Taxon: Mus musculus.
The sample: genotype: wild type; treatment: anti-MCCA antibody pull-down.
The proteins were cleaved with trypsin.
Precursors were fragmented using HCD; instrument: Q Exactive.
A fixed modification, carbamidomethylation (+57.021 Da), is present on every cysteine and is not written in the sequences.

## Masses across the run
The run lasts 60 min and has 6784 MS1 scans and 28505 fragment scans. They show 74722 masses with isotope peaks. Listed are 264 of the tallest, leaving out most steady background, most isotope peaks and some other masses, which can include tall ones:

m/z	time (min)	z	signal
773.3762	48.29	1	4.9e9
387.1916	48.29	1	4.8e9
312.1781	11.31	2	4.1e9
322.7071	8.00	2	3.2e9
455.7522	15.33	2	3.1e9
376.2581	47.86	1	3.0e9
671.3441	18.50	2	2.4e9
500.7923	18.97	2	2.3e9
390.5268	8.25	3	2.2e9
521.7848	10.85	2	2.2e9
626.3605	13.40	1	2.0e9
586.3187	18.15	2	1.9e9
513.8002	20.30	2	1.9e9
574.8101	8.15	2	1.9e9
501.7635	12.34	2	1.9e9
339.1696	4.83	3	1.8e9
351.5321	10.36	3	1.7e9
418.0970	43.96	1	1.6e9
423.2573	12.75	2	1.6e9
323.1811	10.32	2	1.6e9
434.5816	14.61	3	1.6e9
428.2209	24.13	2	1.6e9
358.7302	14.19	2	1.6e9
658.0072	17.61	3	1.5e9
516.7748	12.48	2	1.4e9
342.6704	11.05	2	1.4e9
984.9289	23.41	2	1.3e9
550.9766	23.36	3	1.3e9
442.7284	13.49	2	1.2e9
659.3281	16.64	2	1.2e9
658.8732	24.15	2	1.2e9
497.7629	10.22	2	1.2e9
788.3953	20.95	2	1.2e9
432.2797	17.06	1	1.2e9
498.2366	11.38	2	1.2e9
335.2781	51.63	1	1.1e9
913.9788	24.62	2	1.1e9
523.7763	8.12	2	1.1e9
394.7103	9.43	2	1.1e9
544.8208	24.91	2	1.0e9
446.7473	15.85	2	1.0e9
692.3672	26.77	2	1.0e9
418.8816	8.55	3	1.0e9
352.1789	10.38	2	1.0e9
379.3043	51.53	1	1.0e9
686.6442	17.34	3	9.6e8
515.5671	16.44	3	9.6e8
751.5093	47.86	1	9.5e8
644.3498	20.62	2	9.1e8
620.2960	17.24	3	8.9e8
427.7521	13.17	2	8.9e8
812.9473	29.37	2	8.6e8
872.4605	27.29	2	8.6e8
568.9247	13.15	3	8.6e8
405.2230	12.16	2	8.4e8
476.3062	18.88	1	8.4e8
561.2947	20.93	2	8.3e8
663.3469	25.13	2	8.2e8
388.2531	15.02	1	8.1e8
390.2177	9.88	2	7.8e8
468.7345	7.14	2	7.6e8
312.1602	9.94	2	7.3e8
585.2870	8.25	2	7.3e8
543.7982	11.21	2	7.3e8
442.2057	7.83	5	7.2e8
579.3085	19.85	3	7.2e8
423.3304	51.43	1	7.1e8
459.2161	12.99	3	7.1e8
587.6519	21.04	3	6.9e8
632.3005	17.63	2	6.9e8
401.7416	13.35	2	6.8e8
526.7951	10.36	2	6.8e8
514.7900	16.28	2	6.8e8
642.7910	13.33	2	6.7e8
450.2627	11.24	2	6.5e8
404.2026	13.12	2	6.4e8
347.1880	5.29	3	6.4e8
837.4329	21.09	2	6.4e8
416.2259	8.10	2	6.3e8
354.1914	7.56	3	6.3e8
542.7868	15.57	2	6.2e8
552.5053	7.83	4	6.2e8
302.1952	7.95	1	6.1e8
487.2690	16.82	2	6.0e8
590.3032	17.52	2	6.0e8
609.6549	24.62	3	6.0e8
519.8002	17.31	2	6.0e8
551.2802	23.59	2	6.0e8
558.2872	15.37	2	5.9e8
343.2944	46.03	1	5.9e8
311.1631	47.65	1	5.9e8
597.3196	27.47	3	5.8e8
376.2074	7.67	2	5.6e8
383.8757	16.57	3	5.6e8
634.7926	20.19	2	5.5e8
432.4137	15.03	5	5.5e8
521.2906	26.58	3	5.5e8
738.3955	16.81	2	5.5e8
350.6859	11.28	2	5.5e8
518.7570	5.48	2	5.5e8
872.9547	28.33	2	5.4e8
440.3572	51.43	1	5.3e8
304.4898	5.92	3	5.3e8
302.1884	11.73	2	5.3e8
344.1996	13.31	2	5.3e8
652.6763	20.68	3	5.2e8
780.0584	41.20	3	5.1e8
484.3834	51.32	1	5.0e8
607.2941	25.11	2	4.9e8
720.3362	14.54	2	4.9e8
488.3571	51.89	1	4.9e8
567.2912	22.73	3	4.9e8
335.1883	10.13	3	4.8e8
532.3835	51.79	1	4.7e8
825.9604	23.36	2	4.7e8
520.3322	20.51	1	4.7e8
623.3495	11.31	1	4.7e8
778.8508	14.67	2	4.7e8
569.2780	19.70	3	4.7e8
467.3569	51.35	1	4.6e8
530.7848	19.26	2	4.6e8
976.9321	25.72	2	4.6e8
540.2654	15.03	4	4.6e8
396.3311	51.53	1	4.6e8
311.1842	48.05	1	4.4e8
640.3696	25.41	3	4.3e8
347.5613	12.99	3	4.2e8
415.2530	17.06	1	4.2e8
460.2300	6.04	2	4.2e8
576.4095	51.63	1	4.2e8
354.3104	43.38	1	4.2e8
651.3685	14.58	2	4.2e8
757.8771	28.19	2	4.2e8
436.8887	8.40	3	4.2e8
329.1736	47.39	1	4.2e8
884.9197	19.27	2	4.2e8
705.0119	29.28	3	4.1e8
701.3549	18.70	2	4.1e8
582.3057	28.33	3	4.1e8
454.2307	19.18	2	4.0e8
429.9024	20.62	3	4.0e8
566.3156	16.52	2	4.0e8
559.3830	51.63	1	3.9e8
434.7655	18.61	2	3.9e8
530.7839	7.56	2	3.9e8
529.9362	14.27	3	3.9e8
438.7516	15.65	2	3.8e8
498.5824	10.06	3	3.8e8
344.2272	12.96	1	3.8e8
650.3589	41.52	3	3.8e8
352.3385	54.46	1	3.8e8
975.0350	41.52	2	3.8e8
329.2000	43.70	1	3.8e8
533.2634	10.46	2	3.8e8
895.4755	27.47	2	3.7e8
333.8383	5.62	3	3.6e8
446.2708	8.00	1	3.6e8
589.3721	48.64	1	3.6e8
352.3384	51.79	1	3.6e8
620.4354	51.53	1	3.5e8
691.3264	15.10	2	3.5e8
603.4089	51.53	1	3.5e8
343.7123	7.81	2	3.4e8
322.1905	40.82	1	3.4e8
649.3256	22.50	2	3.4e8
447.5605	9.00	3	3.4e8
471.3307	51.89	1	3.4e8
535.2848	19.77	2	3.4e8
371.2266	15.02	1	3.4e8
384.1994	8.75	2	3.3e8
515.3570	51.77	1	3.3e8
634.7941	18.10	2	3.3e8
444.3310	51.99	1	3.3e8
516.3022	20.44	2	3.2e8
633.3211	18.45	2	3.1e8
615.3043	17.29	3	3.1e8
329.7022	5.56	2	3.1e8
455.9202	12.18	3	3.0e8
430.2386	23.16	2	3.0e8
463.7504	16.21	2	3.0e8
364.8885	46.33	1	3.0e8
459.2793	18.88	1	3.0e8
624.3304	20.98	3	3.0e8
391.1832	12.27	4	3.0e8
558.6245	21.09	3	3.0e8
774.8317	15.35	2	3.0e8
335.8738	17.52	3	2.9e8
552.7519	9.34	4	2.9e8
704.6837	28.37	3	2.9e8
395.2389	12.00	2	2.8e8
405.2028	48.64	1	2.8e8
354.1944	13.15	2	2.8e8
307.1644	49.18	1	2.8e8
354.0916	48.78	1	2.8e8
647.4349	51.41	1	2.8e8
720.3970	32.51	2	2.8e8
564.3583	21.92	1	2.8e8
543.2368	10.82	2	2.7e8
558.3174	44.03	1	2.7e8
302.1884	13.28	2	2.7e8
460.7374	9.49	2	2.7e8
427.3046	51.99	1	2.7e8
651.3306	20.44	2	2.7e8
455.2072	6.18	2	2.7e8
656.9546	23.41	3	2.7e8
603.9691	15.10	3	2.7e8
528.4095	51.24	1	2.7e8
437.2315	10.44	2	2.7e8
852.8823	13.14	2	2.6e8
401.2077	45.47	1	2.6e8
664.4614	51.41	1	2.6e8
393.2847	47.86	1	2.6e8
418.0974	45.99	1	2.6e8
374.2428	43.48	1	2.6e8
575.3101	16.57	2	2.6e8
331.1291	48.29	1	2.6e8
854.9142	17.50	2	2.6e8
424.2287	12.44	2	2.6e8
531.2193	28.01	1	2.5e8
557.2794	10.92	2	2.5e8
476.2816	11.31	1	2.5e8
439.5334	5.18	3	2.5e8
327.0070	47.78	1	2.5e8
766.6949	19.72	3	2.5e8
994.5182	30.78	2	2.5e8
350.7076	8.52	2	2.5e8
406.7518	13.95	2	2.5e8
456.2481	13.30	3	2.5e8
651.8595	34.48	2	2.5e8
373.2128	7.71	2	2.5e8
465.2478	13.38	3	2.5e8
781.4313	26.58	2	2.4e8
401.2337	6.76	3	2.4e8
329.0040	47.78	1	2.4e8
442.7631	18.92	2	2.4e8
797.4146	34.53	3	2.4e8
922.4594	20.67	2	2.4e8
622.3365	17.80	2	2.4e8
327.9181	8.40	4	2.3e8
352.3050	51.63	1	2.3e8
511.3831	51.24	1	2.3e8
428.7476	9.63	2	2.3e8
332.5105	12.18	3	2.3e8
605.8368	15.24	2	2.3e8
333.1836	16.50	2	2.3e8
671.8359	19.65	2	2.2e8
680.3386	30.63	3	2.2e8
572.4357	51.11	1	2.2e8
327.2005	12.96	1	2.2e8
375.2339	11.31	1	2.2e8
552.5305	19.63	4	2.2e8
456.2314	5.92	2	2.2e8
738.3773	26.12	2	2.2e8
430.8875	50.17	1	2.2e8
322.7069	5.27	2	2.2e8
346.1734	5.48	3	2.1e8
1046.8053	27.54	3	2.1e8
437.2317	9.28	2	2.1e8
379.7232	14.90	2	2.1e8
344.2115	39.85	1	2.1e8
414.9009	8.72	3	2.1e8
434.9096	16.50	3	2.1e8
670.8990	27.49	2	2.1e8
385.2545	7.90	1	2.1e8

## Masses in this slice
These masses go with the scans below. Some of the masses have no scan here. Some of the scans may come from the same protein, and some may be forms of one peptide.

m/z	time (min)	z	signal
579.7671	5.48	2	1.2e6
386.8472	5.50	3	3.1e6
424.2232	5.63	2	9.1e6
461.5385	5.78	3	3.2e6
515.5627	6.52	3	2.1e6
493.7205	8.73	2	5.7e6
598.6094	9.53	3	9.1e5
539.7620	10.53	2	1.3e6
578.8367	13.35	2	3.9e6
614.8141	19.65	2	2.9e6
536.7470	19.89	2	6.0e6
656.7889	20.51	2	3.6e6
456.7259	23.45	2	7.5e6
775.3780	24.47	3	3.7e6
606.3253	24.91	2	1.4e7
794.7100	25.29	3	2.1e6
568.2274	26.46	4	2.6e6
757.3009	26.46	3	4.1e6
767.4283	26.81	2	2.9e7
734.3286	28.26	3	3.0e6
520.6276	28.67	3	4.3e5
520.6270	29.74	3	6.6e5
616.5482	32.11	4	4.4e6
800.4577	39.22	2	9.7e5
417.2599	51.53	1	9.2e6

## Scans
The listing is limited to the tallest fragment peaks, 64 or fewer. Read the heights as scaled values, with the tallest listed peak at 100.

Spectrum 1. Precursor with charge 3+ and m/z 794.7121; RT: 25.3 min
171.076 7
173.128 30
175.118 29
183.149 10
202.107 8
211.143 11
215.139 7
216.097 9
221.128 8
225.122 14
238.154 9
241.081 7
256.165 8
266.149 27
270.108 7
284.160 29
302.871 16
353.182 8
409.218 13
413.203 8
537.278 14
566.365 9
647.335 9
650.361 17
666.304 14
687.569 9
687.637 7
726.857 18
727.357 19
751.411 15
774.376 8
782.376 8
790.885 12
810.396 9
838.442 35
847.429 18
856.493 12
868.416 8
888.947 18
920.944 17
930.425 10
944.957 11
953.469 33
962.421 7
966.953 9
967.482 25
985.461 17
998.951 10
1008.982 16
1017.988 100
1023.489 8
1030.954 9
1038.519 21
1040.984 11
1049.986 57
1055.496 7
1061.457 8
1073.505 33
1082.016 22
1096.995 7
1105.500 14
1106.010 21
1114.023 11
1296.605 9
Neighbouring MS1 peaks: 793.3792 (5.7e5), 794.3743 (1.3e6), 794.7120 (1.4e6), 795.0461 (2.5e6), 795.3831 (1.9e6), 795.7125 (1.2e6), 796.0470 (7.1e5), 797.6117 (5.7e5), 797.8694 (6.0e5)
Peptide: [Acetyl]-LQEEM[Oxidation]LQREEAESTLQSFR
ID confidence: probable
Marked peaks:
y1 175.118
y3 409.218
y4 537.278
y5 650.361
y6 751.411
y7 838.442
y8 967.482
y9 1038.519
y11 1296.605
y12(2+) 726.857
y13(2+) 790.885
y14(2+) 847.429
y15(2+) 920.944
y16(2+) 985.461
y17(2+) 1049.986
y18(2+) 1114.023
b2 284.160
b3 413.203
b7 930.425
y13-NH3(2+) 782.376
y15-CH4SO(2+) 888.947
y16-CH4SO(2+) 953.469
y17-CH4SO(2+) 1017.988
y17-H2O(2+) 1040.984
y18-CH4SO(2+) 1082.016
y18-NH3(2+) 1105.500
b2-H2O 266.149
a2 256.165
int TL 215.139
int QS 216.097
y12(2+) iso1 727.357
y18-NH3(2+) iso1 1106.010

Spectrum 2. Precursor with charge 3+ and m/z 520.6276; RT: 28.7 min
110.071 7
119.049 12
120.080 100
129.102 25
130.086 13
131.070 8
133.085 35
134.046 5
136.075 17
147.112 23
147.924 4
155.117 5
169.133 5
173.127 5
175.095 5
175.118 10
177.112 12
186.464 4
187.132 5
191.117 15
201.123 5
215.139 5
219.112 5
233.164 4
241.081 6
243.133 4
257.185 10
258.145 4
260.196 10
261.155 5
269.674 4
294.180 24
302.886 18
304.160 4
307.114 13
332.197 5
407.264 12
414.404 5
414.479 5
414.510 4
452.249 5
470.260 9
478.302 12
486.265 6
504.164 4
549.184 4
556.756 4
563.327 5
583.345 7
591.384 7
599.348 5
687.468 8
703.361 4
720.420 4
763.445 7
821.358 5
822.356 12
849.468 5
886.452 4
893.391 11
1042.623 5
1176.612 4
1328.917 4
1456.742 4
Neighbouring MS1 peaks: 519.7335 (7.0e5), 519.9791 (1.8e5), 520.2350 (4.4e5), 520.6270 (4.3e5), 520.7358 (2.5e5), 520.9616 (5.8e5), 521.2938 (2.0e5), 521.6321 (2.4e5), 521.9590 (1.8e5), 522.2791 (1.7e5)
Peptide: [Delta:H(2)C(2)]-KVESLQEEIAFLK
ID confidence: probable
Marked peaks:
y1 147.112
y2 260.196
y3 407.264
y4 478.302
y5 591.384
y6 720.420
y7 849.468
b1 155.117
b4 470.260
b5 583.345
y1-H2O 129.102
y1-NH3 130.086
b4-H2O 452.249
int IAF 332.197
F immonium 120.080

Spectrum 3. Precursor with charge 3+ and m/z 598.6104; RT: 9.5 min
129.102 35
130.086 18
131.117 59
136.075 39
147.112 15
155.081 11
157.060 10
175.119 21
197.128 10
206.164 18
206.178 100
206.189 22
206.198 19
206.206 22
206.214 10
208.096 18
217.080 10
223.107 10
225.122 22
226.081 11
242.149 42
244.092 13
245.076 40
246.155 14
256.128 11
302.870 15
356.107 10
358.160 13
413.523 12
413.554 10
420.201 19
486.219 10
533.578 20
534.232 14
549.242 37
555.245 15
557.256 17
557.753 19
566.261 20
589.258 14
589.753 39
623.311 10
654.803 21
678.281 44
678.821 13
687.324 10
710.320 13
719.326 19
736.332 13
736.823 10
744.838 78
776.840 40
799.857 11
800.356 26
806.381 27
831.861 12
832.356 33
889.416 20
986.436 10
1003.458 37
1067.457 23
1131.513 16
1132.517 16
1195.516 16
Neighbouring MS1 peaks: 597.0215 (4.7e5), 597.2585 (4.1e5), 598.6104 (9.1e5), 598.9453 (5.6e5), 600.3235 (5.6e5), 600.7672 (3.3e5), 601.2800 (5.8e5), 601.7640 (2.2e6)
Peptide: no peptide assigned

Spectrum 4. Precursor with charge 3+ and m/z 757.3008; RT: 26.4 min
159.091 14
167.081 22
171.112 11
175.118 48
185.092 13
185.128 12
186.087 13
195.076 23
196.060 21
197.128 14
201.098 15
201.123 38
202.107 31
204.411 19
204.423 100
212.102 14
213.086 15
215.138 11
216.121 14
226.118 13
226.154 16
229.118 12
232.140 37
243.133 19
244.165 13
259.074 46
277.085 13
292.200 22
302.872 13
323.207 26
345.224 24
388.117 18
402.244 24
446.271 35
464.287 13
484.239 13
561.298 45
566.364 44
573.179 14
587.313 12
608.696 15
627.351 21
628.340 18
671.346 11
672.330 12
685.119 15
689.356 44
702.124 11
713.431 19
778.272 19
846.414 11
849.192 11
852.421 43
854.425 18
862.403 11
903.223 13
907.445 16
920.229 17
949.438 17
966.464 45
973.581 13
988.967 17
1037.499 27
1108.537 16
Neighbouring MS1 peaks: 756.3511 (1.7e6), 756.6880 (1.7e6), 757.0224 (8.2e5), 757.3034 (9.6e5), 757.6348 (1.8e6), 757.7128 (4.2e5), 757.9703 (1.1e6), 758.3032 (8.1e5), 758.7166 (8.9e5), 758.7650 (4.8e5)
Peptide: EM[Oxidation]EENFALEAANYQDTIGR with an iron(III) ion in place of three protons (+52.911 Da); the site is not settled
ID confidence: probable
Marked peaks:
y1 175.118
y2 232.140
y3 345.224
y4 446.271
y5 561.298
y6 689.356
y7 852.421
y8 966.464
y9 1037.499
y10 1108.537
b2 277.085
b5 702.124
b6 849.192
b7 920.229
y6-H2O 671.346
y6-NH3 672.330
y8-NH3 949.438
b2-CH4SO 213.086
b2-H2O 259.074

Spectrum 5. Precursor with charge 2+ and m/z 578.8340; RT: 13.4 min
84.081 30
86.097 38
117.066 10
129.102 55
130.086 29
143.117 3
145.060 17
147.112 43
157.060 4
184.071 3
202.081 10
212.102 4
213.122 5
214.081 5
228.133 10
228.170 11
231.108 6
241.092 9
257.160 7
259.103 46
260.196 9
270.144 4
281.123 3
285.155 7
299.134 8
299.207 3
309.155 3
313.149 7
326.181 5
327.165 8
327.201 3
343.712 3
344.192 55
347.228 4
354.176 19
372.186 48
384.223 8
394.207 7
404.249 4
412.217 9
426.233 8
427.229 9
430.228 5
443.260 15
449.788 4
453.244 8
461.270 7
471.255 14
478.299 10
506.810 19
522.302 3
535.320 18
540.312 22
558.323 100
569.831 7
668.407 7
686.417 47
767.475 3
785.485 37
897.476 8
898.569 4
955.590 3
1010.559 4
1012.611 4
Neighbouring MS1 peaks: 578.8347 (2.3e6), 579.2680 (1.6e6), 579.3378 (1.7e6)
Peptide: SGGGLVKPGGSLK
ID confidence: probable
Marked peaks:
y1 147.112
y2 260.196
y3 347.228
y4 404.249
y5 461.270
y6 558.323
y7 686.417
y7(2+) 343.712
y8 785.485
y9 898.569
y9(2+) 449.788
y10 955.590
y10(2+) 478.299
y11 1012.611
y11(2+) 506.810
y12(2+) 535.320
b2 145.060
b3 202.081
b4 259.103
b5 372.186
b6 471.255
b11 897.476
b12 1010.559
y1-H2O 129.102
y1-NH3 130.086
y5-H2O 443.260
y6-H2O 540.312
y7-H2O 668.407
y8-H2O 767.475
b3-H2O 184.071
b4-H2O 241.092
b5-H2O 354.176
b6-H2O 453.244
a2 117.066
a4 231.108
a5 344.192
prec-H2O(2+) 569.831
int PGG 212.102
int GGL 228.133
int VK 228.170
int GGGL 285.155
int PGGS 299.134
int GGLV 327.201
int PGGSL 412.217
K-NH3 immonium 84.081
L/I immonium 86.097

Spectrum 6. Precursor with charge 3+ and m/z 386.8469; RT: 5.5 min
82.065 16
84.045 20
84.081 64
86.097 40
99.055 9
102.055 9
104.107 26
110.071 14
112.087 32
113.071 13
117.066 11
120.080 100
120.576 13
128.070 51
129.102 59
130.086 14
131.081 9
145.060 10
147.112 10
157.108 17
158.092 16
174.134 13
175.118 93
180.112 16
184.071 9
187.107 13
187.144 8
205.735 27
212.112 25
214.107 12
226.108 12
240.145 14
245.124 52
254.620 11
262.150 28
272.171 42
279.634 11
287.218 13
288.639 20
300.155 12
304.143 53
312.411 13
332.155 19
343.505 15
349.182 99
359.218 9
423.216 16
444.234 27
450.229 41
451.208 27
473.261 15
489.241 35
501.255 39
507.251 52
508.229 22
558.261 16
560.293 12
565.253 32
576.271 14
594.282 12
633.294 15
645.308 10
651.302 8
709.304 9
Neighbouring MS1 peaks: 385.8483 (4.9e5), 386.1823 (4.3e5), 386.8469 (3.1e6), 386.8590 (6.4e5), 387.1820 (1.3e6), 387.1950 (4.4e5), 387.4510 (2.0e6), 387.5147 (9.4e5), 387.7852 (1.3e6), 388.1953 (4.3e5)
Peptide: RM[Oxidation]FGGSGTSSR
ID confidence: confident
Marked peaks:
y1 175.118
y2 262.150
y3 349.182
y4 450.229
y5 507.251
y6 594.282
y7 651.302
b2 304.143
b3 451.208
b3(2+) 226.108
b4 508.229
b4(2+) 254.620
b5 565.253
b7 709.304
y1-H2O 157.108
y1-NH3 158.092
y2-NH3 245.124
y3-NH3 332.155
y5-H2O 489.241
y6-H2O 576.271
y6-H2O(2+) 288.639
y7-H2O 633.294
b2-CH4SO 240.145
b4-CH4SO 444.234
b5-CH4SO 501.255
b7-CH4SO 645.308
a3 423.216
int GS-CO 117.066
int GS 145.060
R-NH3 immonium 112.087
F immonium 120.080

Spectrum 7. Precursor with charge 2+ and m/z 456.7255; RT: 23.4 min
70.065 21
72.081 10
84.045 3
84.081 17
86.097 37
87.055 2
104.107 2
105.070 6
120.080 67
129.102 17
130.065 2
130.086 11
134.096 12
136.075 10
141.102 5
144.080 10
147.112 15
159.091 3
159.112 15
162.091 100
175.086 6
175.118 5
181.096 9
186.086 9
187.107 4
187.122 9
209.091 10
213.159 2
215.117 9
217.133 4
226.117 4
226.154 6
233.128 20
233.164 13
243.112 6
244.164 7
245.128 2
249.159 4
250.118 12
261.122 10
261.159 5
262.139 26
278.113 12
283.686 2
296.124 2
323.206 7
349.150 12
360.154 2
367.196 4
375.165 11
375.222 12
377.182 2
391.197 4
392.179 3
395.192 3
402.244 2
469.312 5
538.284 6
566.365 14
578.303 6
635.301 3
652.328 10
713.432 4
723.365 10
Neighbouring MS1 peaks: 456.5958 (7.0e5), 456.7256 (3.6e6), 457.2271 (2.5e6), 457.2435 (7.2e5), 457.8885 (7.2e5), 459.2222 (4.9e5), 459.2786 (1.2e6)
Peptide: [Acetyl]-FANYIDK
ID confidence: probable
Marked peaks:
y1 147.112
y2 262.139
y3 375.222
y4 538.284
y5 652.328
y6 723.365
b2 261.122
b3 375.165
y1-H2O 129.102
y1-NH3 130.086
y5-NH3 635.301
b2-H2O 243.112
a1 162.091
a2 233.128
int AN 186.086
int NY-CO 250.118
int NY 278.113
int ANY 349.150
int NYI 391.197
int YID 392.179
K-NH3 immonium 84.081
L/I immonium 86.097
N immonium 87.055
F immonium 120.080
Y immonium 136.075

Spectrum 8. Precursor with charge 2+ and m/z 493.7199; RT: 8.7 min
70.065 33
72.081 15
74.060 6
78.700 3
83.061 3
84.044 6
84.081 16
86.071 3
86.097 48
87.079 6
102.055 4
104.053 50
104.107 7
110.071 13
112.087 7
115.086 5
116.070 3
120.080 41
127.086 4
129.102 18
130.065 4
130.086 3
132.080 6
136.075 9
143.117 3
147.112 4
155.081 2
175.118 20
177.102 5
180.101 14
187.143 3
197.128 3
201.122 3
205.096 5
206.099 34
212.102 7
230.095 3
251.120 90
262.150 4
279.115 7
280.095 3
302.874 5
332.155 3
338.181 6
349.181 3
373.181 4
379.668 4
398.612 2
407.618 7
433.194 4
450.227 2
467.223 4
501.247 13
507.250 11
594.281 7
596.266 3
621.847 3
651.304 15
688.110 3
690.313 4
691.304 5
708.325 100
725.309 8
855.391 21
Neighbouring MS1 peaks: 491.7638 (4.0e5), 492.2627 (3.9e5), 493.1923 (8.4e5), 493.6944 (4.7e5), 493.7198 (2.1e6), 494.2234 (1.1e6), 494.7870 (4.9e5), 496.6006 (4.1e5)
Relative to scan 6, the neutral mass is about 172.09 Da lighter. The peaks in common include scan 6's y1, y2, y3, y4, y5, y6 and y7. Moved by the same mass: that scan's b3 to 279.115 (b2 here).
Peptide: MFGGSGTSSR
ID confidence: confident
Marked peaks:
y1 175.118
y2 262.150
y3 349.181
y4 450.227
y5 507.250
y6 594.281
y7 651.304
y8 708.325
y9 855.391
b2 279.115
y3-NH3 332.155
y8-H2O 690.313
y8-NH3 691.304
a2 251.120
int FG-CO 177.102
int FG 205.096
T immonium 74.060
M immonium 104.053
R-NH3 immonium 112.087
F immonium 120.080

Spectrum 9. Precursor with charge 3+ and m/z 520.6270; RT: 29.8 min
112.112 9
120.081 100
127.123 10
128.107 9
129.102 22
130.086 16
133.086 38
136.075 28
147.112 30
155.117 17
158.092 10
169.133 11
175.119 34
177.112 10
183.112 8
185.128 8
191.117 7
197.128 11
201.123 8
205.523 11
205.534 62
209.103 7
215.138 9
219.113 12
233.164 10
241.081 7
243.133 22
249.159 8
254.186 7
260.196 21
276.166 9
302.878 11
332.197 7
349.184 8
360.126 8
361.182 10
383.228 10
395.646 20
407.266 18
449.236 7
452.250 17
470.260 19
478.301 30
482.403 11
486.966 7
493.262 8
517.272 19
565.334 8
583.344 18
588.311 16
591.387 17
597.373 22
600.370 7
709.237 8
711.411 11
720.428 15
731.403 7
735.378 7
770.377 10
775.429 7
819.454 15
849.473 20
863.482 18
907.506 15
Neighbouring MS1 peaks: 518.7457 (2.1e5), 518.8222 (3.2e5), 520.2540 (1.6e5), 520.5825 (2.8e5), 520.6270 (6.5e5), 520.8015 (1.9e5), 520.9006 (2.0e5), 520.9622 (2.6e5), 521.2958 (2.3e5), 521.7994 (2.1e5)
The same precursor as scan 2. Recurring here: that scan's b5, y1, y2, y3, y4, y5, y6 and y7.
Peptide: [Delta:H(2)C(2)]-KVESLQEEIAFLK
ID confidence: probable
Marked peaks:
y1 147.112
y2 260.196
y3 407.266
y4 478.301
y5 591.387
y6 720.428
y7 849.473
b1 155.117
b2 254.186
b3 383.228
b4 470.260
b5 583.344
b6 711.411
y1-H2O 129.102
y1-NH3 130.086
b3-H2O(2+) 183.112
b4-H2O 452.250
b5-H2O 565.334
a1 127.123
int IAF 332.197
F immonium 120.081

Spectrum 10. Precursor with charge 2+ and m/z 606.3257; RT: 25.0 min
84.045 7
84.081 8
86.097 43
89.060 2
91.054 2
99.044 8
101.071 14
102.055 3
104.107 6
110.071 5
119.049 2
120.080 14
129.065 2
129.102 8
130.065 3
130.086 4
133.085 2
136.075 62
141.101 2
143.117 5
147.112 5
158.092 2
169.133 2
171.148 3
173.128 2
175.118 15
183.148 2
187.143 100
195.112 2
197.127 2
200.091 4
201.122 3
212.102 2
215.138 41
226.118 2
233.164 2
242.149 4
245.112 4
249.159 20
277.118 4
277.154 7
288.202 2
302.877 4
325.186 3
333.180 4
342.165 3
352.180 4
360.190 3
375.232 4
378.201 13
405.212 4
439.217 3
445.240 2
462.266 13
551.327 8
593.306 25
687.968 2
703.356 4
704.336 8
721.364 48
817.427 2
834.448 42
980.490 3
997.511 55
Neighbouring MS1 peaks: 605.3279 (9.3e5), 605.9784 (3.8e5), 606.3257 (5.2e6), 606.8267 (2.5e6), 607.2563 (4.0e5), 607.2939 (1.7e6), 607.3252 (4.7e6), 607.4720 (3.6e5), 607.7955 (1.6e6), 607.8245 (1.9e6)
Peptide: TLYLQMSSLR
ID confidence: confident
Marked peaks:
y1 175.118
y2 288.202
y3 375.232
y4 462.266
y5 593.306
y6 721.364
y7 834.448
y8 997.511
b2 215.138
b3 378.201
y1-NH3 158.092
y4-NH3 445.240
y6-H2O 703.356
y6-NH3 704.336
y6-H2O(2+) 352.180
y7-NH3 817.427
y8-NH3 980.490
b2-H2O 197.127
b3-H2O 360.190
a2 187.143
int SL-CO 173.128
int SL 201.122
int LQ 242.149
int LY-CO 249.159
int LY 277.154
int YLQ 405.212
Q-NH3 immonium 84.045
L/I immonium 86.097
Q immonium 101.071
Y immonium 136.075

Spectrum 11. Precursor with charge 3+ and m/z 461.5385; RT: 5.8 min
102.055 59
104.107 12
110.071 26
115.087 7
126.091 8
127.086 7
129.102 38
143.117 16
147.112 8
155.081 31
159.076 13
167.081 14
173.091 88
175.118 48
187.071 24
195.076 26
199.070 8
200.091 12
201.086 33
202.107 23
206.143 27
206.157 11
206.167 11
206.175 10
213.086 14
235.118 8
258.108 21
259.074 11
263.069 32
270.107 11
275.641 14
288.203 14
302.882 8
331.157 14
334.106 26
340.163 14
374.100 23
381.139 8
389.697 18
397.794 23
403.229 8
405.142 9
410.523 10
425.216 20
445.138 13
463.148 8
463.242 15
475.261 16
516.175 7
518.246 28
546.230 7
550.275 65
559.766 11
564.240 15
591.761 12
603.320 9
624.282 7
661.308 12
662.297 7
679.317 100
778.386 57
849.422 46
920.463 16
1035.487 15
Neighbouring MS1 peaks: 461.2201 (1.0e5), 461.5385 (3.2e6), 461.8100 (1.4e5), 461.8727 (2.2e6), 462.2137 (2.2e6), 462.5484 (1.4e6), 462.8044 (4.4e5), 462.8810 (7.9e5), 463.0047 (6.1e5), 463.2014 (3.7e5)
Peptide: AEM[Oxidation]DAAVESCKR
ID confidence: confident
Marked peaks:
y1 175.118
y3 463.242
y4 550.275
y4(2+) 275.641
y5 679.317
y5(2+) 340.163
y6 778.386
y6(2+) 389.697
y7 849.422
y7(2+) 425.216
y8 920.463
y9 1035.487
y9(2+) 518.246
y10(2+) 591.761
b2 201.086
b4 463.148
y5-H2O 661.308
y5-NH3 662.297
y5-H2O(2+) 331.157
y10-CH4SO(2+) 559.766
b4-H2O 445.138
b5-H2O 516.175
a2 173.091
int DA-CO 159.076
int DA 187.071
int DAA 258.108
int M[Oxidation]D 263.069
int M[Oxidation]DA 334.106
int M[Oxidation]DAA 405.142
E immonium 102.055

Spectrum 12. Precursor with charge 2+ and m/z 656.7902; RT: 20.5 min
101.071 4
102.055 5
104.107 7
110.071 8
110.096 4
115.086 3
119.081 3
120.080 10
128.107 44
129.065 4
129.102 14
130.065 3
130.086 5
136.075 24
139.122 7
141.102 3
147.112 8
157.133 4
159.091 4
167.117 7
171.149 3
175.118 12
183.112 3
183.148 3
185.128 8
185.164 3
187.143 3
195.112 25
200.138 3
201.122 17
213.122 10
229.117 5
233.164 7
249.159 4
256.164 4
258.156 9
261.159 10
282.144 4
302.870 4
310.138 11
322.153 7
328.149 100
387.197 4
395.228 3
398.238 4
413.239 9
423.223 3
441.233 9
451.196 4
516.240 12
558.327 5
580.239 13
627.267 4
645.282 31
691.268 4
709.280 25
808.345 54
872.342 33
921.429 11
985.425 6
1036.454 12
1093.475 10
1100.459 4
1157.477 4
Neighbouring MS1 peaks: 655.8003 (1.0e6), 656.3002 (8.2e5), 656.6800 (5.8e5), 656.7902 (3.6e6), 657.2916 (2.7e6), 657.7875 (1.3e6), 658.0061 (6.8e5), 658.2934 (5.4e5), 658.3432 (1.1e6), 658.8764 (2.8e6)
Peptide: [Acetyl]-LGDLYEEEM[Oxidation]R
ID confidence: probable
Marked peaks:
y1 175.118
y2 322.153
y3 451.196
y4 580.239
y5 709.280
y6 872.342
y7 985.425
y8 1100.459
y9 1157.477
b2 213.122
b3 328.149
b4 441.233
y2-CH4SO 258.156
y3-CH4SO 387.197
y4-CH4SO 516.240
y5-CH4SO 645.282
y5-H2O 691.268
y6-CH4SO 808.345
y7-CH4SO 921.429
y8-CH4SO 1036.454
y9-CH4SO 1093.475
b2-H2O 195.112
b3-H2O 310.138
b4-H2O 423.223
a1 128.107
a2 185.128
a4 413.239
int DL-CO 201.122
int DL 229.117
E immonium 102.055
Y immonium 136.075

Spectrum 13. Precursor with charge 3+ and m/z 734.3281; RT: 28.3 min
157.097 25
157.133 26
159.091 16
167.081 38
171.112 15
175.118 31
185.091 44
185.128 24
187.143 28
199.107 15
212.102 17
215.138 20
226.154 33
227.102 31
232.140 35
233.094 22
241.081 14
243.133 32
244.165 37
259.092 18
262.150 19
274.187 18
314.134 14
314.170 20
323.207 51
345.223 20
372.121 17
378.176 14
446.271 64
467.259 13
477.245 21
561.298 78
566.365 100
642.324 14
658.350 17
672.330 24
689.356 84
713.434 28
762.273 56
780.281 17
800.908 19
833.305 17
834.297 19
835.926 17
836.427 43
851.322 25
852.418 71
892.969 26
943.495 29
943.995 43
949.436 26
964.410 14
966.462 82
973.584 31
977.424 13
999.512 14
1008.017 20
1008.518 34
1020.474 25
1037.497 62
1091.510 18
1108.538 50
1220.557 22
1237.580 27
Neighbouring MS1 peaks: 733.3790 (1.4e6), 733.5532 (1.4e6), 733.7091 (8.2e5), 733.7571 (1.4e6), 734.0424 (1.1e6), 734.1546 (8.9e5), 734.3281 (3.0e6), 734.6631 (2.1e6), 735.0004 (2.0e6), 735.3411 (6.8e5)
Relative to scan 4, this peptide measures about 68.92 Da lighter. The peaks in common include scan 4's y3, y4, y5, y6, y7, y8, y9 and y10. Moved by the same mass: scan 4's b6 to 780.281, b7 to 851.322.
Peptide: EMEENFALEAANYQDTIGR
ID confidence: confident
Marked peaks:
y1 175.118
y2 232.140
y3 345.223
y4 446.271
y5 561.298
y6 689.356
y7 852.418
y8 966.462
y9 1037.497
y10 1108.538
y11 1237.580
b6 780.281
b7 851.322
b8 964.410
y6-NH3 672.330
y8-NH3 949.436
y9-NH3 1020.474
y10-NH3 1091.510
y11-NH3 1220.557
b3-H2O 372.121
b6-H2O 762.273
b7-H2O 833.305
b7-NH3 834.297
a2 233.094
int AL-CO 157.133
int IG 171.112
int AL 185.128
int TI-CO 187.143
int TI 215.138
int EE-H2O 241.081
int LE 243.133
int EE 259.092
int ALE 314.170

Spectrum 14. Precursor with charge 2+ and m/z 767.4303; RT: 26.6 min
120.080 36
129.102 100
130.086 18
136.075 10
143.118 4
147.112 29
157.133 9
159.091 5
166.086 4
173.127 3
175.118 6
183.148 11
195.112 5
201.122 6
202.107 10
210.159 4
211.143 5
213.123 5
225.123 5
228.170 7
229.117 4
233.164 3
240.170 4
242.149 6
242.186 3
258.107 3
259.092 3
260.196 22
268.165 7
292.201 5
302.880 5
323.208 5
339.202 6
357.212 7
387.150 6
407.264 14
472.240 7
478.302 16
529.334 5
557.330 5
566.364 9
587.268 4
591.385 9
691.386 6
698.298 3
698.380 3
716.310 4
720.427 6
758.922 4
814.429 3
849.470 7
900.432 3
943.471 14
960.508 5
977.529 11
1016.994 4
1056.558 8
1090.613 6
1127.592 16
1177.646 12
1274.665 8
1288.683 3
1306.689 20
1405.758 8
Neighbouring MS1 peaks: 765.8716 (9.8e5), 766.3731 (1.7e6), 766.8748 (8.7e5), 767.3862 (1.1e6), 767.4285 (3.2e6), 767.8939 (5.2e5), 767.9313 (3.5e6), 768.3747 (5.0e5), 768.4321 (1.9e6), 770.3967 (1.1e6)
Compared with scan 9, this peptide measures about 26.01 Da lighter. Shared peaks include scan 9's y1, y2, y3, y4, y5, y6 and y7. Moved by the same mass: that scan's b2 to 228.170, b3 to 357.212, b5 to 557.330.
Peptide: KVESLQEEIAFLK
ID confidence: confident
Marked peaks:
y1 147.112
y2 260.196
y3 407.264
y4 478.302
y5 591.385
y6 720.427
y7 849.470
y8 977.529
y9 1090.613
y10 1177.646
y11 1306.689
y12 1405.758
b2 228.170
b3 357.212
b5 557.330
b7 814.429
b8 943.471
b8(2+) 472.240
b9 1056.558
b10 1127.592
b11 1274.665
y1-H2O 129.102
y1-NH3 130.086
y2-H2O 242.186
y8-NH3 960.508
y11-H2O 1288.683
b2-H2O 210.159
b2-NH3 211.143
b3-H2O 339.202
a5 529.334
prec-NH3(2+) 758.922
int SL-CO 173.127
int SL 201.122
int VE 229.117
int LQ 242.149
int QE 258.107
int EE 259.092
int QEE 387.150
F immonium 120.080

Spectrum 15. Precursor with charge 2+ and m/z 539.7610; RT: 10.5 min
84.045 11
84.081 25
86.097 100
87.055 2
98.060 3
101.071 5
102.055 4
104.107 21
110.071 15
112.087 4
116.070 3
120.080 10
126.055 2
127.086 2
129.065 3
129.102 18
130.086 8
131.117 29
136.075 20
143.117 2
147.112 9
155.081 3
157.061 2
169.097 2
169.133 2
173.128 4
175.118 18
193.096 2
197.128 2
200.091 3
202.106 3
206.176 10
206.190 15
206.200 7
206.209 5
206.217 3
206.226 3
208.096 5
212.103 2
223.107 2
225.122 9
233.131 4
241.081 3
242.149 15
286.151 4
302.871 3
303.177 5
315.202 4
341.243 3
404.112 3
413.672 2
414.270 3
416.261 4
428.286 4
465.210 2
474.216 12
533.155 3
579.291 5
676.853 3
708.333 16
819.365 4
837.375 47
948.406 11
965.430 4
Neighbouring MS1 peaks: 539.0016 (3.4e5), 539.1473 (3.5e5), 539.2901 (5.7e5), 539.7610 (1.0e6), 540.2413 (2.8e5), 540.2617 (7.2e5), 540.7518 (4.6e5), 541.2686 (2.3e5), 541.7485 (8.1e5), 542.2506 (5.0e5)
Peptide: LQEEM[Dioxidation]LQR
ID confidence: probable
Marked peaks:
y1 175.118
y2 303.177
y3 416.261
y4 579.291
y5 708.333
y6 837.375
y7 965.430
b2 242.149
y2-NH3 286.151
y6-H2O 819.365
y7-NH3 948.406
y7-H2O(2+) 474.216
b2-NH3 225.122
E-H2O immonium 84.045
L/I immonium 86.097
Q immonium 101.071
E immonium 102.055
R-NH3 immonium 112.087

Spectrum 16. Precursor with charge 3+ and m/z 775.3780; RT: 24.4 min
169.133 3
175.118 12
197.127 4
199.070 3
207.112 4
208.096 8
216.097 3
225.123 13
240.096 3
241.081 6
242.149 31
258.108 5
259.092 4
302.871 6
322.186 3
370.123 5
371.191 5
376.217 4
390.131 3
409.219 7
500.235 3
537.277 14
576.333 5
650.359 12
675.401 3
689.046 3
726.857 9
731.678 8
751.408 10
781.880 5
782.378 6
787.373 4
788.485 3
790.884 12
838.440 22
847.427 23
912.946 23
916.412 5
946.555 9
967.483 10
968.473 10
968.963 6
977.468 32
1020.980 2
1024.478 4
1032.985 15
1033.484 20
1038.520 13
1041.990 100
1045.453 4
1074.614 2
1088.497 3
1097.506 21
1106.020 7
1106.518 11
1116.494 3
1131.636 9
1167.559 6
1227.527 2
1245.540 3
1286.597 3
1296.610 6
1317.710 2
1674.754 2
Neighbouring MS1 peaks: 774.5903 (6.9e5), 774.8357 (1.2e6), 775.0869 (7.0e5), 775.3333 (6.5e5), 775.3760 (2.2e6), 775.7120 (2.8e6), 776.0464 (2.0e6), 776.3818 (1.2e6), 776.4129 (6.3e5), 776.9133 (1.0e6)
Compared with scan 1, the neutral mass is about 58.00 Da lighter. Recurring here: that scan's y6, y7, y8, y9, y11, y12(2+), y13(2+) and y14(2+).
Peptide: LQEEMLQREEAESTLQSFR
ID confidence: confident
Marked peaks:
y1 175.118
y2 322.186
y3 409.219
y4 537.277
y5 650.359
y6 751.408
y7 838.440
y8 967.483
y9 1038.520
y10 1167.559
y11 1296.610
y12(2+) 726.857
y13(2+) 790.884
y14(2+) 847.427
y15(2+) 912.946
y16(2+) 977.468
y17(2+) 1041.990
y18(2+) 1106.020
b2 242.149
b3 371.191
b4 500.235
b10 1286.597
b14 1674.754
y13-H2O(2+) 781.880
y13-NH3(2+) 782.378
y16-NH3(2+) 968.963
y17-H2O(2+) 1032.985
y17-NH3(2+) 1033.484
y18-NH3(2+) 1097.506
b2-NH3 225.123
int QS 216.097
int QE-H2O 240.096
int EE-H2O 241.081
int QE 258.108
int EE 259.092
int EEM 390.131
y18(2+) iso1 1106.518

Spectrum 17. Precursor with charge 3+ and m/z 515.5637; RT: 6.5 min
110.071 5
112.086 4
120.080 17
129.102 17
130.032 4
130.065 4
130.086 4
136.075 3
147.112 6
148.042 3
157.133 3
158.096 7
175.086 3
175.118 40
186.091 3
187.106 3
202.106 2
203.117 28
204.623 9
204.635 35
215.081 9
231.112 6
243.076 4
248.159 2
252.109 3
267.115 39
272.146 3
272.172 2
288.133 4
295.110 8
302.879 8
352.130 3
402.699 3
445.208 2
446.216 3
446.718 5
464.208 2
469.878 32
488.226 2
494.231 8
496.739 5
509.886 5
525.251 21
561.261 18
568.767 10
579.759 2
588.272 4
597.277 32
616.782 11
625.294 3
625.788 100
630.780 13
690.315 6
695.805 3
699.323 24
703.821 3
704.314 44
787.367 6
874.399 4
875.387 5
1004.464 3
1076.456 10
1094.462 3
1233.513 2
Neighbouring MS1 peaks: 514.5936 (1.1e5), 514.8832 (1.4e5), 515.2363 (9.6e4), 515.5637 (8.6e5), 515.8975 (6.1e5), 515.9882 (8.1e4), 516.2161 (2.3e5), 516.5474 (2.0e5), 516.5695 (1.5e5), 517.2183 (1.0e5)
Peptide: M[Oxidation]FGGSGTSSRPSSN[Deamidated]R
ID confidence: confident
Marked peaks:
y1 175.118
y4 464.208
y5 561.261
y7(2+) 402.699
y8(2+) 446.216
y9(2+) 496.739
y10(2+) 525.251
y11(2+) 568.767
y12(2+) 597.277
y13(2+) 625.788
y14(2+) 699.323
b2 295.110
b3 352.130
y7-NH3 787.367
y8-NH3 874.399
y9-NH3(2+) 488.226
y12-H2O(2+) 588.272
y13-H2O(2+) 616.782
y14-H2O(2+) 690.315
b2-CH4SO 231.112
b3-CH4SO 288.133
a2 267.115
prec-CH4SO(3+) 494.231
prec-NH3(3+) 509.886
R-NH3 immonium 112.086
F immonium 120.080

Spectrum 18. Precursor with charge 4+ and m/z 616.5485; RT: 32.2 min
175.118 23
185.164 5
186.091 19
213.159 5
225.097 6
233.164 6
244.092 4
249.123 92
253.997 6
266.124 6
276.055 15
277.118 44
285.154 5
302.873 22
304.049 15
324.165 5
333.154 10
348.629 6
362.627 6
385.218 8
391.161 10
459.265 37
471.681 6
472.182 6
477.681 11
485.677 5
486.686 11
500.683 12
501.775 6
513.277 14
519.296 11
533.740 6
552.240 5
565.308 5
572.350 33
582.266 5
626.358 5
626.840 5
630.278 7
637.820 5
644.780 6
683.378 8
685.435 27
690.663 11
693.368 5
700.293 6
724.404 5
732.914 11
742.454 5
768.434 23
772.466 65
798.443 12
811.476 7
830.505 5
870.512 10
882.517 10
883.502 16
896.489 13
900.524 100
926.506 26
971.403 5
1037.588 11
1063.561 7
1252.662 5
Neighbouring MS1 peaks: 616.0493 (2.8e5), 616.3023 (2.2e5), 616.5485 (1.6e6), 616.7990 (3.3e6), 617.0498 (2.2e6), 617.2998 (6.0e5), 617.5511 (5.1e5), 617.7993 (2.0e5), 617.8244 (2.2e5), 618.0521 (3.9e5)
Peptide: none found

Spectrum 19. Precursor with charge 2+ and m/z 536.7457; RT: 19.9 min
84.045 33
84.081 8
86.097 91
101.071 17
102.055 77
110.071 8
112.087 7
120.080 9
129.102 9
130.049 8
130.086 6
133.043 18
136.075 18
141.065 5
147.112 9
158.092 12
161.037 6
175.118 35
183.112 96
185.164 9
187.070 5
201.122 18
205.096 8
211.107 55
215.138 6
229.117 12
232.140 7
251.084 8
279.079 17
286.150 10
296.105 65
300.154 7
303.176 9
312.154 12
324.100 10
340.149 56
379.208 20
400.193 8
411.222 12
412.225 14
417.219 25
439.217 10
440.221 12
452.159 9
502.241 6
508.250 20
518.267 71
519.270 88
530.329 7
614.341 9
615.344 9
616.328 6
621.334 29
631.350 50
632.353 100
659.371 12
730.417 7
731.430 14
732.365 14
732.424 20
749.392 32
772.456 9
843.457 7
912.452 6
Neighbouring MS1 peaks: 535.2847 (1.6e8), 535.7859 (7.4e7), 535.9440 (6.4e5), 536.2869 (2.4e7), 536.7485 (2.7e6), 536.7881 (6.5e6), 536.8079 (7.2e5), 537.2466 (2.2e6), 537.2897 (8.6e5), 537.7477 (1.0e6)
Peptide: CYQLEFGR
ID confidence: confident
Marked peaks:
y1 175.118
y2 232.140
y3 379.208
y4 508.250
y5 621.334
y6 749.392
y7 912.452
b2 324.100
b3 452.159
y1-NH3 158.092
y6-NH3 732.365
a1 133.043
a2 296.105
E-H2O immonium 84.045
L/I immonium 86.097
Q immonium 101.071
E immonium 102.055
R-NH3 immonium 112.087
F immonium 120.080
Y immonium 136.075

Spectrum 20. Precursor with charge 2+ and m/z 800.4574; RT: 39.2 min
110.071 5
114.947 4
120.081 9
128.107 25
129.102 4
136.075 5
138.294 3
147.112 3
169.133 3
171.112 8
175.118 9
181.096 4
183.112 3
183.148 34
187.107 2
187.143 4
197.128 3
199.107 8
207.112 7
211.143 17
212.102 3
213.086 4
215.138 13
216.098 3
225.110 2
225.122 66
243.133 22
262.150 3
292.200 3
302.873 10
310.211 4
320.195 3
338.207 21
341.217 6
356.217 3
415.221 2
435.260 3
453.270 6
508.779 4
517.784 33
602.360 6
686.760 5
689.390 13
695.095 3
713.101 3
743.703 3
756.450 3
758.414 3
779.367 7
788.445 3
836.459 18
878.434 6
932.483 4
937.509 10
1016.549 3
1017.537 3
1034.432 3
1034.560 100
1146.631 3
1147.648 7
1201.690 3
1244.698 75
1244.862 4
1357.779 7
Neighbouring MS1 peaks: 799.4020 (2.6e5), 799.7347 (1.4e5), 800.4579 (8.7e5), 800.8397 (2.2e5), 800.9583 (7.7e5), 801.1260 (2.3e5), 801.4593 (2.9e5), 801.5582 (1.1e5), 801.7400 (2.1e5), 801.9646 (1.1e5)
Peptide: [Acetyl]-ISLPLPTFSSLNLR
ID confidence: probable
Marked peaks:
y1 175.118
y5 602.360
y6 689.390
y7 836.459
y8 937.509
y9 1034.560
y9(2+) 517.784
y10 1147.648
y11 1244.698
y12 1357.779
b2 243.133
b3 356.217
b4 453.270
y9-H2O 1016.549
y9-NH3 1017.537
y9-H2O(2+) 508.779
b2-H2O 225.122
b3-H2O 338.207
b4-H2O 435.260
a1 128.107
a2 215.138
int PT-CO 171.112
int PT-H2O 181.096
int LP-CO 183.148
int PT 199.107
int LP 211.143
int LNL 341.217
F immonium 120.081

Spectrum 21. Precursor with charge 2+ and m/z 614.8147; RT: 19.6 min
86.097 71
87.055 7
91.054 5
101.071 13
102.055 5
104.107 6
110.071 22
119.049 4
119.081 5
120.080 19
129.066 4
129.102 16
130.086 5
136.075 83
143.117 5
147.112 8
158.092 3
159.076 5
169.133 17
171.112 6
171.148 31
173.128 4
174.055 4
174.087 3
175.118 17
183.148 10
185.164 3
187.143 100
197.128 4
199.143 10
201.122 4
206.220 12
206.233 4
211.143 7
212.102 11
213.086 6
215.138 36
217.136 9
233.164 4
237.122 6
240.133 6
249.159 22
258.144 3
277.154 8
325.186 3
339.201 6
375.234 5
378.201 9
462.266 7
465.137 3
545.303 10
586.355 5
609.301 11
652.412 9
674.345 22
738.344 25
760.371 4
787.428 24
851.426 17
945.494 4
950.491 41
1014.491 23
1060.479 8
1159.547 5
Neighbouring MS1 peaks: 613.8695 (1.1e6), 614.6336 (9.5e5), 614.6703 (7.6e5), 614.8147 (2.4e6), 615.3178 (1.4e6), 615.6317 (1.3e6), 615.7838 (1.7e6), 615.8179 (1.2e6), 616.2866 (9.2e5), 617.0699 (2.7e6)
Against scan 10, the neutral mass is about 16.98 Da heavier. Shared peaks include scan 10's b2, b3, y1, y3 and y4. Shifted by that mass: scan 10's y6 to 738.344, y7 to 851.426, y8 to 1014.491.
Peptide: TLYLQ[Deamidated]M[Oxidation]SSLR
ID confidence: confident
Marked peaks:
y1 175.118
y3 375.234
y4 462.266
y5 609.301
y6 738.344
y7 851.426
y8 1014.491
b2 215.138
b3 378.201
y1-NH3 158.092
y5-CH4SO 545.303
y6-CH4SO 674.345
y7-CH4SO 787.428
y8-CH4SO 950.491
b2-H2O 197.128
a2 187.143
int SL-CO 173.128
int SL 201.122
int LY-CO 249.159
int LY 277.154
L/I immonium 86.097
Y immonium 136.075

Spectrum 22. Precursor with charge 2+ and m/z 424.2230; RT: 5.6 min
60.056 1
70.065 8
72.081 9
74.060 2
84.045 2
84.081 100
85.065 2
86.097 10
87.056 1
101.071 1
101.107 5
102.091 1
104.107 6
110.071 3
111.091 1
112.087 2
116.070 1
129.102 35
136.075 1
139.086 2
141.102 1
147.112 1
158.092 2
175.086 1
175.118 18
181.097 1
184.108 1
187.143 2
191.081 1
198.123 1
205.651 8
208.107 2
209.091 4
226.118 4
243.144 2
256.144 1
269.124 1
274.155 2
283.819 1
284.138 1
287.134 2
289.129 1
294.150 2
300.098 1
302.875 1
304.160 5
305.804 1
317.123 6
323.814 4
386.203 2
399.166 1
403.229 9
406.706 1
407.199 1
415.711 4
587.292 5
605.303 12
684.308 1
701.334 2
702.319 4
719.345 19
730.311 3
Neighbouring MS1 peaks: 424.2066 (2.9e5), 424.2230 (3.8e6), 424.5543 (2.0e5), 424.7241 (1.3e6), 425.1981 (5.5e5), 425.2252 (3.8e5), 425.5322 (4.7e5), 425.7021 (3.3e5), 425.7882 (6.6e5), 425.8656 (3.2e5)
Peptide: KNHLEGK with a sodium ion in place of a proton (+21.982 Da) (unlocalised)
ID confidence: possible
Competing matches: KASAWER, unlikely
Different peptides fit this precursor.
Marked peaks (best match):
y1 147.112
y5 605.303
y6 719.345
b2 243.144
b6 701.334
y1-H2O 129.102
y5-H2O 587.292
y5-H2O(2+) 294.150
y6-NH3 702.319
b2-NH3 226.118
b6-NH3 684.308
a1 101.107
prec-NH3(2+) 415.711
K-NH3 immonium 84.081
L/I immonium 86.097
N immonium 87.056
H immonium 110.071

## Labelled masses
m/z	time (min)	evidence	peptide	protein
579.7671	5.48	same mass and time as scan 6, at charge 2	RM[Oxidation]FGGSGTSSR	Vim
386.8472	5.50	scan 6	RM[Oxidation]FGGSGTSSR	Vim
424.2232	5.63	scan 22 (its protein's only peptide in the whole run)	KNHLEGK + a sodium ion in place of a proton (+21.982 Da) (site open) (uncertain)	Paics, if the peptide is right (rests on one peptide)
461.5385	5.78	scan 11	AEM[Oxidation]DAAVESCKR	Aldh6a1
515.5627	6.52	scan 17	M[Oxidation]FGGSGTSSRPSSN[Deamidated]R	Vim
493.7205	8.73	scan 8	MFGGSGTSSR	Vim
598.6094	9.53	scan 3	unknown	-
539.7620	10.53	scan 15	LQEEM[Dioxidation]LQR	Vim
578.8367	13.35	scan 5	SGGGLVKPGGSLK	Ig heavy chain V region 5-76 (P18529)
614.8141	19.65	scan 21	TLYLQ[Deamidated]M[Oxidation]SSLR	Ig heavy chain V region 5-76 (P18529)
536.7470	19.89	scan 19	CYQLEFGR	Anxa7
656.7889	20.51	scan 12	[Acetyl]-LGDLYEEEM[Oxidation]R	Vim
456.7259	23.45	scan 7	[Acetyl]-FANYIDK	Vim
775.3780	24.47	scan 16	LQEEMLQREEAESTLQSFR	Vim
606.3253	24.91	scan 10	TLYLQMSSLR	Ig heavy chain V region 5-76 (P18529)
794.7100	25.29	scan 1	[Acetyl]-LQEEM[Oxidation]LQREEAESTLQSFR	Vim
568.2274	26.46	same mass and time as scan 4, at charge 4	EM[Oxidation]EENFALEAANYQDTIGR + an iron(III) ion in place of three protons (+52.911 Da) (site open)	Vim
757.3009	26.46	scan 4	EM[Oxidation]EENFALEAANYQDTIGR with an iron(III) ion in place of three protons (+52.911 Da); the site is not settled	Vim
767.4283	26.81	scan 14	KVESLQEEIAFLK	Vim
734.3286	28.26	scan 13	EMEENFALEAANYQDTIGR	Vim
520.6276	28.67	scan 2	[Delta:H(2)C(2)]-KVESLQEEIAFLK	Vim
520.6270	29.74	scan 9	[Delta:H(2)C(2)]-KVESLQEEIAFLK	Vim
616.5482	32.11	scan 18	unknown	-
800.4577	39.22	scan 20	[Acetyl]-ISLPLPTFSSLNLR	Vim
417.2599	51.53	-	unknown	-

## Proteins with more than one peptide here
- Scans 1, 2, 4, 6, 7, 8, 9, 12, 13, 14, 15, 16, 17 and 20: 10 peptides of Vimentin (Vim, P20152). These scans cover residues 13-28, 114-120, 146-155, 189-207, 223-235, 346-364 and 411-424 of its 466 residues.
- Scans 5, 10 and 21: 2 peptides of Ig heavy chain V region 5-76 (P18529). These scans cover residues 26-38 and 97-106 of its 117 residues.